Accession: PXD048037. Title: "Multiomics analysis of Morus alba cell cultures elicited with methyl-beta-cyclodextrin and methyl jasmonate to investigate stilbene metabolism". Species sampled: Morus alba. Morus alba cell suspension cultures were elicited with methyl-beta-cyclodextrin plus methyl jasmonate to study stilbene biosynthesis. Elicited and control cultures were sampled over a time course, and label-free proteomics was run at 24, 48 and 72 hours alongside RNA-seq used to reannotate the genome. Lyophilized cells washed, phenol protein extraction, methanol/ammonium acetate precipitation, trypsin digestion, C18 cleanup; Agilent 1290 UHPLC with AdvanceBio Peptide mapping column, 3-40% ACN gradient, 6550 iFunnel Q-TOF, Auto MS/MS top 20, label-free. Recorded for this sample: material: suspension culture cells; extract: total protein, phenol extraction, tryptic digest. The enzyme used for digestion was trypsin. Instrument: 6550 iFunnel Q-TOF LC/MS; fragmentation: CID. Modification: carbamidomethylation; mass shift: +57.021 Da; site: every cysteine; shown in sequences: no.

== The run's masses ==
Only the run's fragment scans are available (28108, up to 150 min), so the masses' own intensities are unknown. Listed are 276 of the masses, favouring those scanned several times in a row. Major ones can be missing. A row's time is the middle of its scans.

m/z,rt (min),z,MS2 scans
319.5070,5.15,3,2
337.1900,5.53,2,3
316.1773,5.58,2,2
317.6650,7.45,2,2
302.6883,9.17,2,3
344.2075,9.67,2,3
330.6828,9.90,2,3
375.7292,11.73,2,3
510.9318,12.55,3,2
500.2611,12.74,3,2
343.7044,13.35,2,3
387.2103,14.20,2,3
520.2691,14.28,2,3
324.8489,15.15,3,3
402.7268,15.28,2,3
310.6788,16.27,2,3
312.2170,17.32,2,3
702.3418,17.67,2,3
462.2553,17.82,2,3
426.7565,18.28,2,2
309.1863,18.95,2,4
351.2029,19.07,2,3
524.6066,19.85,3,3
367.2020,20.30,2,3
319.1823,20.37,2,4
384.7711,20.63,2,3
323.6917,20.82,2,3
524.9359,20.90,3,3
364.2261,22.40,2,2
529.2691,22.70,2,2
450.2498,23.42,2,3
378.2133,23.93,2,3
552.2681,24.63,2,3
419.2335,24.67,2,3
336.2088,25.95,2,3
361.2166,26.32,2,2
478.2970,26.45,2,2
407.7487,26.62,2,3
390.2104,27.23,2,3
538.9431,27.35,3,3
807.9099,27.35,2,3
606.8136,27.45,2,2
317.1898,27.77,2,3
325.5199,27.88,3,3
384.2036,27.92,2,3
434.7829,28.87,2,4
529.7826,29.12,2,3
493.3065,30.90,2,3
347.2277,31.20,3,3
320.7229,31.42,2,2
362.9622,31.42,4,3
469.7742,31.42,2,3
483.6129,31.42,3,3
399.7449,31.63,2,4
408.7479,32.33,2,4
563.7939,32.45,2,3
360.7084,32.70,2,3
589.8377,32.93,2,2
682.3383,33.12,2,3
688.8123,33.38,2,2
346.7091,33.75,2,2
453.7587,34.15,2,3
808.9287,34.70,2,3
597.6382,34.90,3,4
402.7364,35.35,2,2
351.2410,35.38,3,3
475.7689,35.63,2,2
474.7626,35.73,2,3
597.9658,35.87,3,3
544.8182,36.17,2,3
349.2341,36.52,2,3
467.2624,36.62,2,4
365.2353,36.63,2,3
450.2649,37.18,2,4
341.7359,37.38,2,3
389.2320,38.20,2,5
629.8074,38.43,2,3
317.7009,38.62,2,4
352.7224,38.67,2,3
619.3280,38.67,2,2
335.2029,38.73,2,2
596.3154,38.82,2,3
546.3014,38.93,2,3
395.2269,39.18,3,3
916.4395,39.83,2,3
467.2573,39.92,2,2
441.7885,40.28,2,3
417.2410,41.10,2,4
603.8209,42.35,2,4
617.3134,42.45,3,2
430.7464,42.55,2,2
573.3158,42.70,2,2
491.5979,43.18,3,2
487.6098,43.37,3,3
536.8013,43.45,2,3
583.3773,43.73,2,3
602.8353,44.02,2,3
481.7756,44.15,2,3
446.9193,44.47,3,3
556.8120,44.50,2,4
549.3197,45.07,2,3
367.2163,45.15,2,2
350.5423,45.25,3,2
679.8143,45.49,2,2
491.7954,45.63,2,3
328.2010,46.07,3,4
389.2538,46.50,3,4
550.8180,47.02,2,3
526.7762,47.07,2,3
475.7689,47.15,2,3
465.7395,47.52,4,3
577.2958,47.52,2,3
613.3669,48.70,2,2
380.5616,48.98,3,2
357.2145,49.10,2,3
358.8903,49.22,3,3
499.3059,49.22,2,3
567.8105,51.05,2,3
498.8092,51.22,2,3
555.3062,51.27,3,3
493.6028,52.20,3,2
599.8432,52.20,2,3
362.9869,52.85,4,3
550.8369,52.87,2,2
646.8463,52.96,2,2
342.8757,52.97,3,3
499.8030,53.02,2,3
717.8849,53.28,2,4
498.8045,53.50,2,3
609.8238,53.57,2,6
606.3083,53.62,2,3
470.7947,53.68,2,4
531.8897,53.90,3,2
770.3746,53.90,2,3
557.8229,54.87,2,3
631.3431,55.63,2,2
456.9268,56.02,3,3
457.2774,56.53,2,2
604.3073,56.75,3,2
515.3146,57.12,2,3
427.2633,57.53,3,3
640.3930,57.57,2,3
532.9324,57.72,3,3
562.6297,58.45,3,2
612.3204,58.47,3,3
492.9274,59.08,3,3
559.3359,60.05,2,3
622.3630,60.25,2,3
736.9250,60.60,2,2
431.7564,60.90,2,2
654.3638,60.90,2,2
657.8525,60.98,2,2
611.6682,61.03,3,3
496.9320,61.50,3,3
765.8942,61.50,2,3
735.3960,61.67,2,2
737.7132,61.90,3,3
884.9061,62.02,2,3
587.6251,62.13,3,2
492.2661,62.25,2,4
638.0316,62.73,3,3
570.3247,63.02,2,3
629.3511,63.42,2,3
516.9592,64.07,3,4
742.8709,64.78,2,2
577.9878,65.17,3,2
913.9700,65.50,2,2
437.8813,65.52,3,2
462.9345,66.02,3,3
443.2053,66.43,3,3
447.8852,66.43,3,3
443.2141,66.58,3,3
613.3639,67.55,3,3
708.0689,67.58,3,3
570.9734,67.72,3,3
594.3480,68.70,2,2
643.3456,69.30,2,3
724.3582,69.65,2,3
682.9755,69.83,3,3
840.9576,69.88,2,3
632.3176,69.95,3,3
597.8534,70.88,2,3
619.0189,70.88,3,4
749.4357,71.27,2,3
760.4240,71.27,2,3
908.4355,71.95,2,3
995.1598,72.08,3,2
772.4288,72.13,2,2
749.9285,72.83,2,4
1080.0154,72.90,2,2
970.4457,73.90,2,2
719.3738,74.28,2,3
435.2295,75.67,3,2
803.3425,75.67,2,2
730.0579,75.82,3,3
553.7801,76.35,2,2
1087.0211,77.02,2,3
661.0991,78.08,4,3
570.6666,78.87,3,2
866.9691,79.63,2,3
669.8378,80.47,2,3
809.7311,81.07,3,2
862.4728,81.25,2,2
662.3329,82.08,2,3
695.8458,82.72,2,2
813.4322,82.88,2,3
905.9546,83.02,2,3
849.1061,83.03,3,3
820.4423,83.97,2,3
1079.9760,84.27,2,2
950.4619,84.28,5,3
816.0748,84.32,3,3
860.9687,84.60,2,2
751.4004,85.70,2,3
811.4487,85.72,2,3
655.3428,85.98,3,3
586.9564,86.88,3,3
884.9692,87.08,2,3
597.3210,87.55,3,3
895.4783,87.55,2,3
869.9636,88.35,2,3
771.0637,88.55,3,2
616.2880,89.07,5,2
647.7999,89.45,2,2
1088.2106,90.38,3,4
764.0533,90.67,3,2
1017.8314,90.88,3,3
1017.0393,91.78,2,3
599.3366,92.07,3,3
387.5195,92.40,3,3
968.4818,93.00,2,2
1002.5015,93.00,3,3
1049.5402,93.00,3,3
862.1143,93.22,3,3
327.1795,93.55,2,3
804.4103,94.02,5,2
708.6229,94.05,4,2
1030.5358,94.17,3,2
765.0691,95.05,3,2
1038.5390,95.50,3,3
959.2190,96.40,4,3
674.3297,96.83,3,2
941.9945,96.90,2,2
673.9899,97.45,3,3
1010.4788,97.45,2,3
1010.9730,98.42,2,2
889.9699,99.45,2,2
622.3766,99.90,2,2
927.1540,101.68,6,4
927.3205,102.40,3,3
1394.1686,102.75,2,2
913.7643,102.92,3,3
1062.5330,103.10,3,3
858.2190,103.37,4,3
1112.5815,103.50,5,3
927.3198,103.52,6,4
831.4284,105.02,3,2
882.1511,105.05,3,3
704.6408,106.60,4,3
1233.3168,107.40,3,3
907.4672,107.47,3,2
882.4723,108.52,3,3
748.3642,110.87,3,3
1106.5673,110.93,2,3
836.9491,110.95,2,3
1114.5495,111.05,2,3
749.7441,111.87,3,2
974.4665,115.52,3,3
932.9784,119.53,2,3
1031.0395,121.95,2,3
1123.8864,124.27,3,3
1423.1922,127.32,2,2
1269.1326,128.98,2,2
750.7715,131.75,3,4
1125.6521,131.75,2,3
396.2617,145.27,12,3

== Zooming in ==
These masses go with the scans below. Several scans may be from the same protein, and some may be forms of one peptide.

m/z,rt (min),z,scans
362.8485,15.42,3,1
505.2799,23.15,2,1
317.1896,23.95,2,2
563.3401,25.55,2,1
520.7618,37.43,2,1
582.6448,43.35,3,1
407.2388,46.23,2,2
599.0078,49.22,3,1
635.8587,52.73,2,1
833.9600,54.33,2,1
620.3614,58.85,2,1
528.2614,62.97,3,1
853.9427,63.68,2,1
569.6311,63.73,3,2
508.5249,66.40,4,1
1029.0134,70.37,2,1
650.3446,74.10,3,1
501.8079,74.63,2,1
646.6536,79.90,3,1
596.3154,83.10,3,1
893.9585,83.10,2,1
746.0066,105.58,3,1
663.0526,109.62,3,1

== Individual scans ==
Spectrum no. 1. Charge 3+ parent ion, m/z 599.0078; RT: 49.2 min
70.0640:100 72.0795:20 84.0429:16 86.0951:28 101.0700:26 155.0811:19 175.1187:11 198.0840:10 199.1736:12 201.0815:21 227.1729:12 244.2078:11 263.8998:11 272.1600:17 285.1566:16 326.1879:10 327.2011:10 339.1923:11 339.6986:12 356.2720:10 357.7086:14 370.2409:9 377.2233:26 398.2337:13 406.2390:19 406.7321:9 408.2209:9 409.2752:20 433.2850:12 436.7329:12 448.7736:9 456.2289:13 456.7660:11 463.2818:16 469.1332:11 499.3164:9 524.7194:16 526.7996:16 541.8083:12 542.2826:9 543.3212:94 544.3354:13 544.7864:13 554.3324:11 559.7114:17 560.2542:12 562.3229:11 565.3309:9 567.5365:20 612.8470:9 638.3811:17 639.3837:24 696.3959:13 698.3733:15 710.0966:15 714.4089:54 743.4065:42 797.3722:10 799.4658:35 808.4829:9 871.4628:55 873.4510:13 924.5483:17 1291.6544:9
Identified fragments:
imm. P: 70.0640
y5: 543.3212
y8: 871.4628
b7: 714.4089
y7: 743.4065
imm. L/I: 86.0951
imm. Q: 101.0700
b8^2: 406.2390
PG internal: 155.0811
b9: 924.5483
y5^2: 272.1600
b10^2: 526.7996
imm. E-18: 84.0429
b7^2: 357.7086
b7-18: 696.3959
LI internal: 227.1729
y1: 175.1187
b11^2: 562.3229
b5: 499.3164
Top candidate: KLIGSTNPLQAEPGTIR (confidence 99%)

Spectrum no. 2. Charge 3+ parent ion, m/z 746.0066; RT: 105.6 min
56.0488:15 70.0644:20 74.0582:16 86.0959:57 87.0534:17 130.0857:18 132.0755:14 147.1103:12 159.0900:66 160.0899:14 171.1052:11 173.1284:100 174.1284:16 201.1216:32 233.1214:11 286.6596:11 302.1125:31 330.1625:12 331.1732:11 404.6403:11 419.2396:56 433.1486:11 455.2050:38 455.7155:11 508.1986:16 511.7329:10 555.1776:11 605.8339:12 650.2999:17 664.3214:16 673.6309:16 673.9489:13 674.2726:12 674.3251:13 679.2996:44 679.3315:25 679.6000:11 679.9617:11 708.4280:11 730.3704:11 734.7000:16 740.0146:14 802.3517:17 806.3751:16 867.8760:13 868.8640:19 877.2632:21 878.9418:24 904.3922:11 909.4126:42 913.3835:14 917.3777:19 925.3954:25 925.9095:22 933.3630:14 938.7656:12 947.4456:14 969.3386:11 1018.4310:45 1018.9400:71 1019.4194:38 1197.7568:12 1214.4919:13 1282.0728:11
Identified fragments: no ion series assigned
Top candidate: no reliable match

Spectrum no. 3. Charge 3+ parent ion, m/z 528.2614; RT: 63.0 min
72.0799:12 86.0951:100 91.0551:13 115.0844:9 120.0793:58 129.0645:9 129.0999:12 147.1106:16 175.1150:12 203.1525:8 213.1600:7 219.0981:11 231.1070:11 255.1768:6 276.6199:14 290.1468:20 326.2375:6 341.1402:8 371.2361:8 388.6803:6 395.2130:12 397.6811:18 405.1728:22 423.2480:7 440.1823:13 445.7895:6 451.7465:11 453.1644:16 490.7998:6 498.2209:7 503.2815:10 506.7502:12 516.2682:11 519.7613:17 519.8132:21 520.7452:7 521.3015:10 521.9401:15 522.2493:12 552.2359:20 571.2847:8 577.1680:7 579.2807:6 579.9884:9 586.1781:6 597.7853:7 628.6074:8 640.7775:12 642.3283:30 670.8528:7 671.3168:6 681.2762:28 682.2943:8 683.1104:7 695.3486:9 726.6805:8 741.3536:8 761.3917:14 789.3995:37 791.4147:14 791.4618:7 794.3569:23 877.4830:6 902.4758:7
Identified fragments:
imm. L/I: 86.0951
imm. F: 120.0793
b7: 789.3995
b6: 642.3283
y5: 681.2762
y6: 794.3569
y3: 405.1728
y4: 552.2359
y2: 290.1468
y6^2: 397.6811
y4^2: 276.6199
b7^2: 395.2130
precursor-18^3: 522.2493
y8^2: 506.7502
y1: 175.1150
b8^2: 451.7465
b9^2: 516.2682
y5^2: 341.1402
b5: 571.2847
b8: 902.4758
y8-17^2: 498.2209
y6-18^2: 388.6803
Top candidate: RPPGYAFLEFDDR (confidence 99%)

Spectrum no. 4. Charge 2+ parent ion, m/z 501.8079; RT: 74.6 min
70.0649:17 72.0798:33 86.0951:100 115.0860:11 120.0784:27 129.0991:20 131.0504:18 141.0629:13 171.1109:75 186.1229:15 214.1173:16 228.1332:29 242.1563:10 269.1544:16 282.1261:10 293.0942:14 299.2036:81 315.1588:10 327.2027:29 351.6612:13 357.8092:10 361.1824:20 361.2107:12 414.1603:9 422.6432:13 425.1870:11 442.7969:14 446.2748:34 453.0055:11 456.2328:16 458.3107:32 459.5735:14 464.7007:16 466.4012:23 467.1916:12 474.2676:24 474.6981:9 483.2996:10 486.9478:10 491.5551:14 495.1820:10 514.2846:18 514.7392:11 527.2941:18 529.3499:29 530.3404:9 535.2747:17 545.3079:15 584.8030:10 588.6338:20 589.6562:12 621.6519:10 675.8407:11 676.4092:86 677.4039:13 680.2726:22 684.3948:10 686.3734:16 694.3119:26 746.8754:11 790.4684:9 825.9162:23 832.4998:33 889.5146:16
Identified fragments:
imm. L/I: 86.0951
y6: 676.4092
a4: 299.2036
b2: 171.1109
a5: 446.2748
imm. V: 72.0798
y8: 832.4998
y4: 458.3107
y5: 529.3499
b4: 327.2027
b3: 228.1332
imm. F: 120.0784
b5: 474.2676
GGVF internal: 361.1824
b6-18: 527.2941
y9: 889.5146
GGV internal: 214.1173
b6: 545.3079
Top candidate: LGGVFAGLLR (confidence 98%)

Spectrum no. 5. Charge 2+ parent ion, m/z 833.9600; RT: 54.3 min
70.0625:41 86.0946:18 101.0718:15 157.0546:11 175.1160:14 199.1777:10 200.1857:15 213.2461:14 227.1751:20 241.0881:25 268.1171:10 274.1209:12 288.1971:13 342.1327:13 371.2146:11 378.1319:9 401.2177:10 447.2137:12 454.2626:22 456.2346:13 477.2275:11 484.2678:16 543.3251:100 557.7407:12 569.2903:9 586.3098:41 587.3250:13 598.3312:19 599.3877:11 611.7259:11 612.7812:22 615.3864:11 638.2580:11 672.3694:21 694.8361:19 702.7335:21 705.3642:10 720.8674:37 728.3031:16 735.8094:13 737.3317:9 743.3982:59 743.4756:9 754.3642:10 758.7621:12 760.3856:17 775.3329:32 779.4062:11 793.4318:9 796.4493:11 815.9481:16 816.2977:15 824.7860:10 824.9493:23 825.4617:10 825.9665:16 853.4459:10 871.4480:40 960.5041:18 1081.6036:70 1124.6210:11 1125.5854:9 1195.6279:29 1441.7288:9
Compared with scan 1, the neutral mass is about 128.10 Da lighter. Recurring here: scan 1's y1, y5, y7 and y8. Moved by the same mass: scan 1's b7 to 586.3098 (b6 here), b9 to 796.4493 (b8 here).
Identified fragments:
y5: 543.3251
y10: 1081.6036
y7: 743.3982
b6: 586.3098
imm. P: 70.0625
y8: 871.4480
y14^2: 720.8674
y11: 1195.6279
precursor-18^2: 824.9493
b5-18: 454.2626
y6: 672.3694
b2: 227.1751
y11^2: 598.3312
imm. L/I: 86.0946
precursor-17^2 isotope: 825.9665
y9-17^2: 484.2678
y1: 175.1160
y2: 288.1971
b8: 796.4493
precursor-17^2: 825.4617
y8-18: 853.4459
a2: 199.1777
b6-17: 569.2903
Top candidate: LIGSTNPLQAEPGTIR (confidence 99%)

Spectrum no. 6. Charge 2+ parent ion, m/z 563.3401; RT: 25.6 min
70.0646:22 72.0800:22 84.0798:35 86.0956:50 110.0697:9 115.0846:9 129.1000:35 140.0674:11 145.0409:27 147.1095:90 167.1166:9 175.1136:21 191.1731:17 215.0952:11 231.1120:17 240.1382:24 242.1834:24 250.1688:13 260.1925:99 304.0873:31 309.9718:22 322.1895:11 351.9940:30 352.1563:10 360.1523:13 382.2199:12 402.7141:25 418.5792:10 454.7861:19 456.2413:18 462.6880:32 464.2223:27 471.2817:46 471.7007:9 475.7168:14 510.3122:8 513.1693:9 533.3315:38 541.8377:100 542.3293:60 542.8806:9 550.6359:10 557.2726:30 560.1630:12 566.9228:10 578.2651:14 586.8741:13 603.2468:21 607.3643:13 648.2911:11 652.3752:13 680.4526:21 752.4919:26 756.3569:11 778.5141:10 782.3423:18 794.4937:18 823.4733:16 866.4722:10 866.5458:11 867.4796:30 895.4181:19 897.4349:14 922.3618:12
Identified fragments: no ion series assigned
Top candidate: not identified

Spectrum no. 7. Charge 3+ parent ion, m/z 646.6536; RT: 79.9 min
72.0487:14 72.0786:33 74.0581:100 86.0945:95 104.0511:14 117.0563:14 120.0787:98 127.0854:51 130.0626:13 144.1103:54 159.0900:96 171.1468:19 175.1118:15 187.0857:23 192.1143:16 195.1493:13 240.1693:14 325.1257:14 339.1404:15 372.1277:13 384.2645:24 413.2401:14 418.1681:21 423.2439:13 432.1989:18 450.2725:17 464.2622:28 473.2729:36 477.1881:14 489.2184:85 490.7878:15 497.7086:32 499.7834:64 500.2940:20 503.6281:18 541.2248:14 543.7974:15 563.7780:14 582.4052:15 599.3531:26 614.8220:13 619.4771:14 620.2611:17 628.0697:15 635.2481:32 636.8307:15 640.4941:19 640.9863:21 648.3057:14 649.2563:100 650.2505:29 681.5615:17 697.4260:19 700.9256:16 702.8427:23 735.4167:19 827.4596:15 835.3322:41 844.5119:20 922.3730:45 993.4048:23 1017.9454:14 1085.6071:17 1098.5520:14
Identified fragments: no ion series assigned
Top candidate: unassigned

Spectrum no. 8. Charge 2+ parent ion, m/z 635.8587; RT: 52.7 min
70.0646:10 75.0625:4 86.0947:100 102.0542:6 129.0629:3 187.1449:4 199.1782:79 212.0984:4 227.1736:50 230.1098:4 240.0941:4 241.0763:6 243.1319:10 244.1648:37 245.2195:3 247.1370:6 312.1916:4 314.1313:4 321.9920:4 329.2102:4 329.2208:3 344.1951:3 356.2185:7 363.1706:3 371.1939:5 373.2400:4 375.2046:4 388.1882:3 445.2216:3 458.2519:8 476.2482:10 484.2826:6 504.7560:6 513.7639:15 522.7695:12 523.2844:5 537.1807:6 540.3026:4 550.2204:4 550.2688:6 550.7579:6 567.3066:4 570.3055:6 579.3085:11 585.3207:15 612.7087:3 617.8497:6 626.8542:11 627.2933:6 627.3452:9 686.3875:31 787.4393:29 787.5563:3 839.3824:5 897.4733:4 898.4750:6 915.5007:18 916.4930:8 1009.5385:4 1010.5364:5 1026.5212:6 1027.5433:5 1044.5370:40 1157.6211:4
Identified fragments:
imm. L/I: 86.0947
a2: 199.1782
b2: 227.1736
y9: 1044.5370
y2: 244.1648
y6: 686.3875
y7: 787.4393
y8: 915.5007
b5: 585.3207
y9-18^2: 513.7639
y9^2: 522.7695
precursor-18^2: 626.8542
y10^2: 579.3085
LE internal: 243.1319
y4: 476.2482
imm. P: 70.0646
precursor-17^2: 627.3452
y8^2: 458.2519
b3: 356.2185
y8-17: 898.4750
y10-18^2: 570.3055
imm. E: 102.0542
y9-18: 1026.5212
b4: 484.2826
b9-17: 1010.5364
LEQ internal: 371.1939
b9: 1027.5433
TPL internal: 312.1916
y3: 375.2046
y10: 1157.6211
y8-18: 897.4733
b5-18: 567.3066
b9-18: 1009.5385
Top candidate: ILEQTPLTMPK (confidence 99%)

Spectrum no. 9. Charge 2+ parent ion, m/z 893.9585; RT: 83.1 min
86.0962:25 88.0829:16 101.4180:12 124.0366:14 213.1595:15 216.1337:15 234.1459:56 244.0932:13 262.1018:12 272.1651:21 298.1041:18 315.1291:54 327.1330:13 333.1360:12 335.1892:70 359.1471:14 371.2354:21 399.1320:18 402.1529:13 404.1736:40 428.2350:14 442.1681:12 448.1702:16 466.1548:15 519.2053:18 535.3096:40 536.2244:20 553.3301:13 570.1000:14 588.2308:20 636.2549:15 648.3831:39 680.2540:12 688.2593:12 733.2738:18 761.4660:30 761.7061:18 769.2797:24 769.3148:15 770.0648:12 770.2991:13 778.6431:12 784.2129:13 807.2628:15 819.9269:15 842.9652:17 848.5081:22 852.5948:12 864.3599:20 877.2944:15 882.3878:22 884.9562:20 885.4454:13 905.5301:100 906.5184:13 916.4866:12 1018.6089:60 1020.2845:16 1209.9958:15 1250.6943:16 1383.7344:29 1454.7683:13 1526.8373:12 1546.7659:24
Identified fragments:
y9: 905.5301
y3: 335.1892
y10: 1018.6089
y2: 234.1459
b4-18: 315.1291
b5: 404.1736
y5: 535.3096
y6: 648.3831
y7: 761.4660
y13: 1383.7344
imm. L/I: 86.0962
b9: 882.3878
y8: 848.5081
b9-18: 864.3599
precursor-18^2: 884.9562
b7-18: 588.2308
b6: 519.2053
y12-18: 1250.6943
y2-18: 216.1337
b8: 769.3148
y14: 1454.7683
b3-18: 244.0932
precursor-17^2: 885.4454
b3: 262.1018
b4: 333.1360
Top candidate: SSSAADSYIGSLISLTSK (confidence 99%)

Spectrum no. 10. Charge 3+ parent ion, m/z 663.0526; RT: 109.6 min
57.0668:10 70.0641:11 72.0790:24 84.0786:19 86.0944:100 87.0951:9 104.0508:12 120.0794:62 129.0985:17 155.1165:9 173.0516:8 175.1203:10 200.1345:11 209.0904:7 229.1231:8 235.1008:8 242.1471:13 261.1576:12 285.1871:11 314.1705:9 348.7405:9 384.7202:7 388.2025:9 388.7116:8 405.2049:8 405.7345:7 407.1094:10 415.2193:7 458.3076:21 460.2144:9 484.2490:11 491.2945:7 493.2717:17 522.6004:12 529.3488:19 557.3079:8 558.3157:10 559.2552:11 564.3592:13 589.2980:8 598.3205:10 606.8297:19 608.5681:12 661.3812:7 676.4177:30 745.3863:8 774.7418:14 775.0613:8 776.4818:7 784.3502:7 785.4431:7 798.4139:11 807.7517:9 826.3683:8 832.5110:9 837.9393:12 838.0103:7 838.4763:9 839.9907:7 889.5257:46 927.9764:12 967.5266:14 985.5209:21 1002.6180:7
Against scan 4, the neutral mass is about 984.53 Da heavier. Recurring here: scan 4's y4, y5, y6, y8 and y9.
Identified fragments:
imm. L/I: 86.0944
imm. F: 120.0794
y9: 889.5257
y6: 676.4177
imm. V: 72.0790
y4: 458.3076
b9: 985.5209
y5: 529.3488
b12^2: 606.8297
b9^2: 493.2717
b9-18: 967.5266
imm. P: 70.0641
b12-17^2: 598.3205
y1: 175.1203
b8: 838.4763
b3: 314.1705
y8: 832.5110
y10: 1002.6180
Top candidate: EALKEPVAFLGGVFAGLLR (confidence 99%)

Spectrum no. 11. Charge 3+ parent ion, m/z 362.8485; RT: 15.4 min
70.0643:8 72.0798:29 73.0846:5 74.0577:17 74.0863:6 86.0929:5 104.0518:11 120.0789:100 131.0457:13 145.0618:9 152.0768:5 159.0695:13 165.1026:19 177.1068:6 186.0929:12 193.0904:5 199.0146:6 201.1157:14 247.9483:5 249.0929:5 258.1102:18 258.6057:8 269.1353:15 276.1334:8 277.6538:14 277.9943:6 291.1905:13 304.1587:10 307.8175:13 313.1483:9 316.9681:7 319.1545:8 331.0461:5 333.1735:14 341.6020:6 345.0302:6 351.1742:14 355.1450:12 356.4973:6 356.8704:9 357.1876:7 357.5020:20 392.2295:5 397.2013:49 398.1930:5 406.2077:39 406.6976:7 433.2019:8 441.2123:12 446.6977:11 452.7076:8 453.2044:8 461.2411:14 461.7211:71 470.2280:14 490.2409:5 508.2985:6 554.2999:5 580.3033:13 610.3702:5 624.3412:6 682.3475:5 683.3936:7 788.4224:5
Identified fragments:
imm. F: 120.0789
y7-17^2: 461.7211
y6-18^2: 397.2013
y6^2: 406.2077
y4-17^2: 269.1353
y4^2: 277.6538
y5-17^2: 333.1735
y7^2: 470.2280
y3: 441.2123
y2: 304.1587
b2: 276.1334
imm. L/I: 86.0929
y5: 682.3475
y4: 554.2999
Top candidate: FQEQLHER (confidence 98%)

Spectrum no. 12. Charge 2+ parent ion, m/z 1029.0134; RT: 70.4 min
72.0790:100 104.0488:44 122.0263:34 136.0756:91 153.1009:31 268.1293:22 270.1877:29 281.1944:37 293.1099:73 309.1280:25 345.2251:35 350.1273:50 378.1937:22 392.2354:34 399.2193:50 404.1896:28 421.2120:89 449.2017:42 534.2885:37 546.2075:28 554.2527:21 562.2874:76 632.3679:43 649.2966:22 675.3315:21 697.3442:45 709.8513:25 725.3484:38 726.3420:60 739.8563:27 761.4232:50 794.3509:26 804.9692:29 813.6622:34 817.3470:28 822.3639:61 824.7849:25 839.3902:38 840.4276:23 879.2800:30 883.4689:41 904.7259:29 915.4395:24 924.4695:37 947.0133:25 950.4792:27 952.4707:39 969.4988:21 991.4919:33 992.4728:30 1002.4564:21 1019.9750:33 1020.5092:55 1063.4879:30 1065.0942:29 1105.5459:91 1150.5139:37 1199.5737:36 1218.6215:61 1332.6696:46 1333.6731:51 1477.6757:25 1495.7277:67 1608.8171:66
Identified fragments:
imm. V: 72.0790
y10: 1105.5459
imm. Y: 136.0756
b5: 562.2874
b2: 293.1099
y13: 1495.7277
y14: 1608.8171
b7-17: 822.3639
y11: 1218.6215
precursor-17^2: 1020.5092
y12 isotope: 1333.6731
EGVL internal: 399.2193
y7: 761.4232
y12: 1332.6696
y6: 632.3679
b4: 449.2017
b8: 952.4707
b6: 725.3484
b7: 839.3902
a5: 534.2885
y3: 345.2251
y9: 991.4919
y13-17^2: 739.8563
Top candidate: YEGVLYNINTEESSIGLR (confidence 99%)

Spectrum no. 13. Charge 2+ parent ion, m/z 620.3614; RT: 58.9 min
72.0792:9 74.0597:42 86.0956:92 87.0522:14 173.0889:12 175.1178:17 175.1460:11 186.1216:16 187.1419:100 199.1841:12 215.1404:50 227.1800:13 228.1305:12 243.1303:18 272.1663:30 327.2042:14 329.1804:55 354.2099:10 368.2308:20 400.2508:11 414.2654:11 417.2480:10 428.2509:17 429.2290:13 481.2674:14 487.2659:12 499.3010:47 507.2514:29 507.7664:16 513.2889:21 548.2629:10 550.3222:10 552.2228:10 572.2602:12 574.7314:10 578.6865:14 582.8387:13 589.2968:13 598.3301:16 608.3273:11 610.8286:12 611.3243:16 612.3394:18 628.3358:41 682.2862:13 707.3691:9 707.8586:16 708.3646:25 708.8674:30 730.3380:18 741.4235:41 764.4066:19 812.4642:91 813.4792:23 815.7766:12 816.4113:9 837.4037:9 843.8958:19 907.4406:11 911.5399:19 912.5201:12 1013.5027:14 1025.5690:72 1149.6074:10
Identified fragments:
a2: 187.1419
imm. L/I: 86.0956
y7: 812.4642
y9: 1025.5690
b3: 329.1804
b2: 215.1404
y4: 499.3010
a1: 74.0597
y5: 628.3358
b7: 741.4235
y2: 272.1663
y9^2: 513.2889
y3-17: 368.2308
y8: 911.5399
b4: 428.2509
y1: 175.1178
y5-17: 611.3243
LNV internal: 327.2042
b5-18: 481.2674
imm. V: 72.0792
Top candidate: TLNVALENLPR (confidence 90%)

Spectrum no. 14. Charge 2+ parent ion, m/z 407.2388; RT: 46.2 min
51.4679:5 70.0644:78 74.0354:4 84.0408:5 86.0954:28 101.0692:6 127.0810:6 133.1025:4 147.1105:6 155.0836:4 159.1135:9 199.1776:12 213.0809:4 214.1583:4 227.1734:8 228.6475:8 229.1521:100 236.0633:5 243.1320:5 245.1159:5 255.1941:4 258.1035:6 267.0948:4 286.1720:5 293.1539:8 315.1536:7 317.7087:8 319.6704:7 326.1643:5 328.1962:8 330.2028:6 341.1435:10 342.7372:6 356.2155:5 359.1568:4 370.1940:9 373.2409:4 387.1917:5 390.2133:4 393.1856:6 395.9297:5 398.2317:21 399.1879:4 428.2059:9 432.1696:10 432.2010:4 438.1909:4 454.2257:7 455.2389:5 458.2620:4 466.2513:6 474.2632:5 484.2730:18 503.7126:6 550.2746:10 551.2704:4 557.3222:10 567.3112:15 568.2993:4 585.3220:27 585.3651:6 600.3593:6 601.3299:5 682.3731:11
Compared with scan 8, this peptide measures about 457.24 Da lighter. Recurring here: that scan's b2, b3, b4 and b5. Moved by the same mass: scan 8's y6 to 229.1521 (y2 here), y7 to 330.2028 (y3 here), y8 to 458.2620 (y4 here).
Identified fragments:
y2: 229.1521
imm. P: 70.0644
imm. L/I: 86.0954
b5: 585.3220
precursor-18^2: 398.2317
b4: 484.2730
b5-18: 567.3112
a2: 199.1776
b6: 682.3731
a5: 557.3222
EQT-18 internal: 341.1435
b2: 227.1734
imm. Q: 101.0692
y3: 330.2028
b3: 356.2155
LE internal: 243.1320
b5-17: 568.2993
y4: 458.2620
EQT internal: 359.1568
Top candidate: ILEQTPL (confidence 95%)

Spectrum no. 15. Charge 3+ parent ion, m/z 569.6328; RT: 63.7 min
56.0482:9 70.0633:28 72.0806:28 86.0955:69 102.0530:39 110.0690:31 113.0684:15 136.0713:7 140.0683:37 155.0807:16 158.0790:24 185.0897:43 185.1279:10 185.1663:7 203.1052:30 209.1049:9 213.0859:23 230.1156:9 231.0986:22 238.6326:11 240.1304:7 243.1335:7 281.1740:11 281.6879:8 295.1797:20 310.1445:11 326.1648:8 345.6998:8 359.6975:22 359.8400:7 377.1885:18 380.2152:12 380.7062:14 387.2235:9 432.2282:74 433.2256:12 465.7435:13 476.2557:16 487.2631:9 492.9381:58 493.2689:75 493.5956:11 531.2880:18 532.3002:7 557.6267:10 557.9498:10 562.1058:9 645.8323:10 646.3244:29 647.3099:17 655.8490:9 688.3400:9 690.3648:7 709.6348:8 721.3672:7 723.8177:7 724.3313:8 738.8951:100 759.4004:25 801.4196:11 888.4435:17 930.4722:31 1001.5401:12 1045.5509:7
Identified fragments:
y14^2: 738.8951
y4: 432.2282
imm. L/I: 86.0955
a1: 102.0530
imm. H: 110.0690
b9-18: 930.4722
a2: 203.1052
y6: 646.3244
imm. P: 70.0633
imm. V: 72.0806
y7: 759.4004
b2-18: 213.0859
b2: 231.0986
y5: 531.2880
y8: 888.4435
PG internal: 155.0807
b9-18^2: 465.7435
y9: 1001.5401
b8-18: 801.4196
b3-18: 310.1445
b7-18: 688.3400
y13^2: 690.3648
IE internal: 243.1335
Top candidate: ETPAAHVIELDVPGMK (confidence 99%)

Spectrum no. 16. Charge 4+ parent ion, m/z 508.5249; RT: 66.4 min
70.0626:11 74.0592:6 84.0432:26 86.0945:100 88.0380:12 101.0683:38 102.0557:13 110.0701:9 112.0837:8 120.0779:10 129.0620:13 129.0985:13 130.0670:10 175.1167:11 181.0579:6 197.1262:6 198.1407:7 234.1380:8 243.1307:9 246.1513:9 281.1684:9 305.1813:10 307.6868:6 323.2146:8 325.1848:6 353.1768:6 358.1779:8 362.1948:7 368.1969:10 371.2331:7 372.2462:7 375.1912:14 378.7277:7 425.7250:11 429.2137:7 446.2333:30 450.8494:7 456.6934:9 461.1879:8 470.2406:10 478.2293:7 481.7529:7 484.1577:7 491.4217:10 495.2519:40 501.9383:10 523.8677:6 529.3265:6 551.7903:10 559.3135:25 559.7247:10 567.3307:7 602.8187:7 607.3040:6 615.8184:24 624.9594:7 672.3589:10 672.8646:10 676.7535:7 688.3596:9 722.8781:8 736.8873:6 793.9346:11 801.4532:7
Identified fragments:
imm. L/I: 86.0945
b8^2: 495.2519
y4: 446.2333
imm. E-18: 84.0432
y5: 559.3135
b10^2: 615.8184
y3: 375.1912
imm. E: 102.0557
y1: 175.1167
b11^2 isotope: 672.8646
b9^2: 551.7903
b11^2: 672.3589
b9^3: 368.1969
imm. H: 110.0701
y2: 246.1513
LE internal: 243.1307
y6: 688.3596
y3-17: 358.1779
y4-17: 429.2137
y7: 801.4532
b12^2: 736.8873
imm. T: 74.0592
b10-17^2: 607.3040
Top candidate: LHMHTLQQLQLELAEAR (confidence 99%)

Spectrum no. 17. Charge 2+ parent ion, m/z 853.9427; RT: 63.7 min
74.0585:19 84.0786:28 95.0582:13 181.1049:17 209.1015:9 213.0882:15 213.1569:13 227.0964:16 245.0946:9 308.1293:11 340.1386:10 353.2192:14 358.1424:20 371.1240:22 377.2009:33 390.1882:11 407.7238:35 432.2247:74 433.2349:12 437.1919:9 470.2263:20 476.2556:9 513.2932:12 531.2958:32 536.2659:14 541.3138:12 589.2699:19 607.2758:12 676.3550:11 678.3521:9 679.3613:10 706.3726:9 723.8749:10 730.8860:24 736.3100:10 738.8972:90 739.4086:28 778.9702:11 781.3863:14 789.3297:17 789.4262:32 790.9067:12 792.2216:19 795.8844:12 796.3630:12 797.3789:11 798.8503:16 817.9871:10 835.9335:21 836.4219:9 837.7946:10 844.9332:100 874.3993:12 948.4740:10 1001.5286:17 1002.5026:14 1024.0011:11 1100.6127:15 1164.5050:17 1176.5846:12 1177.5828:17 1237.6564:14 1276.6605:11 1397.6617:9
Same neutral mass as scan 15, at another charge and at about the same time. Recurring here: scan 15's y4, y5, y9 and y14^2.
Identified fragments:
precursor-18^2: 844.9332
y14^2: 738.8972
y4: 432.2247
y15^2: 789.4262
y5: 531.2958
b5: 470.2263
imm. T: 74.0585
b6-18: 589.2699
y9: 1001.5286
b11 isotope: 1177.5828
y10: 1100.6127
b2-18: 213.0882
y11: 1237.6564
b11: 1176.5846
b6: 607.2758
b9: 948.4740
b14-18^2: 706.3726
Top candidate: ETPAAHVIELDVPGMK (confidence 99%)

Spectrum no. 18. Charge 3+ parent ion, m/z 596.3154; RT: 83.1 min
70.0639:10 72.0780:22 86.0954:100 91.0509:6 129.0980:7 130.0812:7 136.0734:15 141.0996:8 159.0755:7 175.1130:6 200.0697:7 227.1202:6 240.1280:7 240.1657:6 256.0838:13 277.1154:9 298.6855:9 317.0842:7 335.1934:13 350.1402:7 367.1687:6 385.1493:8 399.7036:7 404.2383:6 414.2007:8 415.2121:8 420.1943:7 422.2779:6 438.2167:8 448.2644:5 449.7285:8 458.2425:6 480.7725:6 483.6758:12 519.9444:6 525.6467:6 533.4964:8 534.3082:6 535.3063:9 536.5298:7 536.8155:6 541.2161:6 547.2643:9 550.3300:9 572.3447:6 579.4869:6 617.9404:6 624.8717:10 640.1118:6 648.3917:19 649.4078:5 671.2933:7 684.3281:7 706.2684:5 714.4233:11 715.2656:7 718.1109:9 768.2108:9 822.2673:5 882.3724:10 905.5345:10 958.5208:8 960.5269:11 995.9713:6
Same neutral mass as scan 9, in a different charge state and at about the same time. Recurring here: that scan's b9, y3, y5, y6 and y9.
Identified fragments:
imm. L/I: 86.0954
y6: 648.3917
imm. Y: 136.0734
y3: 335.1934
y9: 905.5345
b9: 882.3724
y5: 535.3063
Top candidate: SSSAADSYIGSLISLTSK (confidence 60%); else another sequence or form (confidence 40%)

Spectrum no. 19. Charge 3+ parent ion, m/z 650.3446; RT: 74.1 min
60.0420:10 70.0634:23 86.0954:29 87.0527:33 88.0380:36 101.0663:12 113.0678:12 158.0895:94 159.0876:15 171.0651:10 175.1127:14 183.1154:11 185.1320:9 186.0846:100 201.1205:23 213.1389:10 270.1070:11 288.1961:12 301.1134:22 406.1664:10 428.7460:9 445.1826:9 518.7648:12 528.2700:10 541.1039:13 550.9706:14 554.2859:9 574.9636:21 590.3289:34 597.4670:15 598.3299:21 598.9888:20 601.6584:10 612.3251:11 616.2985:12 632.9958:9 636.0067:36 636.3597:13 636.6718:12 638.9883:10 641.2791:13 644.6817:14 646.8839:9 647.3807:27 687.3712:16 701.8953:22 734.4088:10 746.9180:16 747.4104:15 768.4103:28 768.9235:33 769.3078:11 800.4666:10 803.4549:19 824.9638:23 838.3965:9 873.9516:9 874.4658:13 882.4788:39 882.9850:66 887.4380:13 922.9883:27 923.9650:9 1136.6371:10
Identified fragments:
b2: 186.0846
a2: 158.0895
y15^2 isotope: 882.9850
y15^2: 882.4788
imm. D: 88.0380
y10^2: 590.3289
imm. L/I: 86.0954
y13^2: 768.4103
y14^2: 824.9638
y12-18^2: 701.8953
b3: 301.1134
y6: 687.3712
precursor-17^3: 644.6817
y16^3: 612.3251
y7: 800.4666
y15-17^2: 873.9516
y11^2: 646.8839
Top candidate: NADLDQIK[Carbamyl]AHLENGVLR (confidence 40%); else another sequence or form (confidence 60%)

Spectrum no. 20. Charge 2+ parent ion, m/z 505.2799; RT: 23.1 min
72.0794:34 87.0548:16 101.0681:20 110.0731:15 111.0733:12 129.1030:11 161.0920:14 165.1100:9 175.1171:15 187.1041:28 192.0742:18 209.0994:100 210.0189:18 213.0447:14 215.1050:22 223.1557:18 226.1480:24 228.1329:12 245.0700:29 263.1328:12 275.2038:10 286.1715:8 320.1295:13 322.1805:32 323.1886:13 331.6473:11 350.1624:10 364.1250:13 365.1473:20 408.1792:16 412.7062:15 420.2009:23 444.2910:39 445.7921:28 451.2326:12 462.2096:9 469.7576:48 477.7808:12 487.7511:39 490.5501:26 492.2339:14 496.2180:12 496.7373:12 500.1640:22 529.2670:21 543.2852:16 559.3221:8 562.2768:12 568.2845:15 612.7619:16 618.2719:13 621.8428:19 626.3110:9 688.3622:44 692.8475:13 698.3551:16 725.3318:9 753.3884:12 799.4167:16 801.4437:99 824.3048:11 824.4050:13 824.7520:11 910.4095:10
Identified fragments:
b2: 209.0994
y7: 801.4437
y8^2: 469.7576
y6: 688.3622
y4: 444.2910
imm. V: 72.0794
y1: 175.1171
imm. H: 110.0731
b4: 451.2326
y5: 559.3221
Top candidate: AHLEN[Deamidated]GVLR (confidence 90%)

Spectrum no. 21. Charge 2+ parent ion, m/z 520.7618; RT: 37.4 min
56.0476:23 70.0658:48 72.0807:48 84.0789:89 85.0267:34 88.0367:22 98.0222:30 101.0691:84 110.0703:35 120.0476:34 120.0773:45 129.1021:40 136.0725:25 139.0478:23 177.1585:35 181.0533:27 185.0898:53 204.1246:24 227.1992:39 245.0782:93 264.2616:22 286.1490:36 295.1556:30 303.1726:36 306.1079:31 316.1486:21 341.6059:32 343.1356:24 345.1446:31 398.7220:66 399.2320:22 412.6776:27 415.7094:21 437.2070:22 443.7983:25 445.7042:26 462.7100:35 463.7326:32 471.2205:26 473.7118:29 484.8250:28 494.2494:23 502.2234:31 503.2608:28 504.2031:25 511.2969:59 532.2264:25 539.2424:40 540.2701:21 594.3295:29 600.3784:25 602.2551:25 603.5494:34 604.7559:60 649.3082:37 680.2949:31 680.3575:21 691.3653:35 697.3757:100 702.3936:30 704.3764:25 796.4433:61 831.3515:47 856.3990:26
Identified fragments:
y6: 697.3757
b2: 245.0782
y7^2: 398.7220
y7: 796.4433
y5: 511.2969
imm. V: 72.0807
y1-18: 129.1021
imm. H: 110.0703
WGHL internal: 494.2494
a3: 316.1486
Top candidate: DEVWGHLGK (confidence 90%)

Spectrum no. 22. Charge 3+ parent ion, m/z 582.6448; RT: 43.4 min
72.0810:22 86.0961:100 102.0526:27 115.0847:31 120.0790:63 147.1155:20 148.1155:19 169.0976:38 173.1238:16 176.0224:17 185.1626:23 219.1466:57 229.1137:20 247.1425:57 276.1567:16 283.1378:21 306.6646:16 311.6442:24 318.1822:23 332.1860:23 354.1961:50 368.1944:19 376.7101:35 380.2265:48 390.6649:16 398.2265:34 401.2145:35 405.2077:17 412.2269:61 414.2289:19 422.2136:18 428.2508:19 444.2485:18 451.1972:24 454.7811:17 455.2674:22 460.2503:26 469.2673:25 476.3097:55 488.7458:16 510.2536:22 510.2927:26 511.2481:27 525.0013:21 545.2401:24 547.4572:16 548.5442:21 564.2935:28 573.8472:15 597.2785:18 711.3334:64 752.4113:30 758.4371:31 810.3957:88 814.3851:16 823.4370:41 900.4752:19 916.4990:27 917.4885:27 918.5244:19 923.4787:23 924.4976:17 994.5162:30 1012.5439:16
Identified fragments:
imm. L/I: 86.0961
y7: 810.3957
y6: 711.3334
b8^2: 412.2269
b8: 823.4370
b7^2: 376.7101
y9: 994.5162
b7: 752.4113
b9-17^2: 460.2503
y8: 923.4787
y4: 510.2536
imm. V: 72.0810
y1: 147.1155
b9-18: 918.5244
b7-17^2: 368.1944
y5: 597.2785
y2: 276.1567
Top candidate: KHTSNALALVNSYAEK (confidence 99%)

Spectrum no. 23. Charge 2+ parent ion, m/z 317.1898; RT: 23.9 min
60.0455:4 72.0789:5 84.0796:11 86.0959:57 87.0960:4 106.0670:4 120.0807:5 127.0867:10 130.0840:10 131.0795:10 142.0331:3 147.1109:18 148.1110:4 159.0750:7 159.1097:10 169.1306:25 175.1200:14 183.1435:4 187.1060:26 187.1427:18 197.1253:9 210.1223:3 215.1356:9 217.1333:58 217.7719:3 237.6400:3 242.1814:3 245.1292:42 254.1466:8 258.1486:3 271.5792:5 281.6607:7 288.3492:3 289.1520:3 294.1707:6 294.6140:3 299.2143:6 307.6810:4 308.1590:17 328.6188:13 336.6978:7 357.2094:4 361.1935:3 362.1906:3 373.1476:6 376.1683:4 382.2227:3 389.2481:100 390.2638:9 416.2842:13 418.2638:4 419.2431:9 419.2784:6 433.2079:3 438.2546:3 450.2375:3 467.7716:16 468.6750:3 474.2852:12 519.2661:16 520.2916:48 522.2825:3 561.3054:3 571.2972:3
Identified fragments: no ion series assigned
Top candidate: no peptide assigned

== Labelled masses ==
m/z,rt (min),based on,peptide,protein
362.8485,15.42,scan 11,FQEQLHER,DUF7725 domain-containing protein (W9QXQ0)
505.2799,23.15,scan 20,AHLEN[Deamidated]GVLR,SHSP domain-containing protein (W9QR81)
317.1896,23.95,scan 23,unknown,-
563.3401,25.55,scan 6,unknown,-
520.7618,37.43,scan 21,DEVWGHLGK,Protein decapping 5 (W9QTF9)
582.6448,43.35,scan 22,KHTSNALALVNSYAEK,21 kDa protein (W9RGV6)
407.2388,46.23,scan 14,ILEQTPL,SHSP domain-containing protein (W9QR81)
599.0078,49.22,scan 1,KLIGSTNPLQAEPGTIR,Nucleoside diphosphate kinase (W9SFA4)
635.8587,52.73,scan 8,ILEQTPLTMPK,SHSP domain-containing protein (W9QR81)
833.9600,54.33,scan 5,LIGSTNPLQAEPGTIR,Nucleoside diphosphate kinase (W9SFA4)
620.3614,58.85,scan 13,TLNVALENLPR,EF-hand domain-containing protein (W9QG68)
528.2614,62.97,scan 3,RPPGYAFLEFDDR,Serine/arginine-rich splicing factor 7 (W9RD44)
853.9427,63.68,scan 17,ETPAAHVIELDVPGMK,SHSP domain-containing protein (W9QR81)
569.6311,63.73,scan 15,ETPAAHVIELDVPGMK,SHSP domain-containing protein (W9QR81)
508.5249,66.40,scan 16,LHMHTLQQLQLELAEAR,DUF7725 domain-containing protein (W9QXQ0)
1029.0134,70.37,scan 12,YEGVLYNINTEESSIGLR,Protein decapping 5 (W9QTF9)
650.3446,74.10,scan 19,NADLDQIK[Carbamyl]AHLENGVLR (only a guess),"SHSP domain-containing protein (W9QR81), if the peptide is right"
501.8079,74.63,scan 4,LGGVFAGLLR,Uncharacterized protein (W9SQ30)
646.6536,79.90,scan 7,unknown,-
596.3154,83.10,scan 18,SSSAADSYIGSLISLTSK (uncertain),"Protein decapping 5 (W9QTF9), if the peptide is right"
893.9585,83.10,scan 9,SSSAADSYIGSLISLTSK,Protein decapping 5 (W9QTF9)
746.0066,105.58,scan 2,unknown,-
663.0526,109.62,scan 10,EALKEPVAFLGGVFAGLLR,Uncharacterized protein (W9SQ30)

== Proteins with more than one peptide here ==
- Scans 1 and 5: 2 peptides of Nucleoside diphosphate kinase (L484_006917, W9SFA4, Morus notabilis). These scans cover residues 172-188 of its 235 residues.
- Scans 4 and 10: 2 peptides of Uncharacterized protein (L484_027069, W9SQ30, Morus notabilis). These scans cover residues 53-71 of its 117 residues.
- Scans 8, 14, 15, 17 and 20: 4 peptides of SHSP domain-containing protein (L484_016474, W9QR81, Morus notabilis). These scans cover residues 50-60, 76-91 and 150-158 of its 194 residues. Scan 19 may belong here too.
- Scans 9, 12 and 21: 3 peptides of Protein decapping 5 (L484_022940, W9QTF9, Morus notabilis). These scans cover residues 9-26, 31-48 and 462-470 of its 586 residues. Scan 18 may belong here too.
- Scans 11 and 16: 2 peptides of DUF7725 domain-containing protein (L484_002581, W9QXQ0, Morus notabilis). These scans cover residues 120-127 and 274-290 of its 840 residues.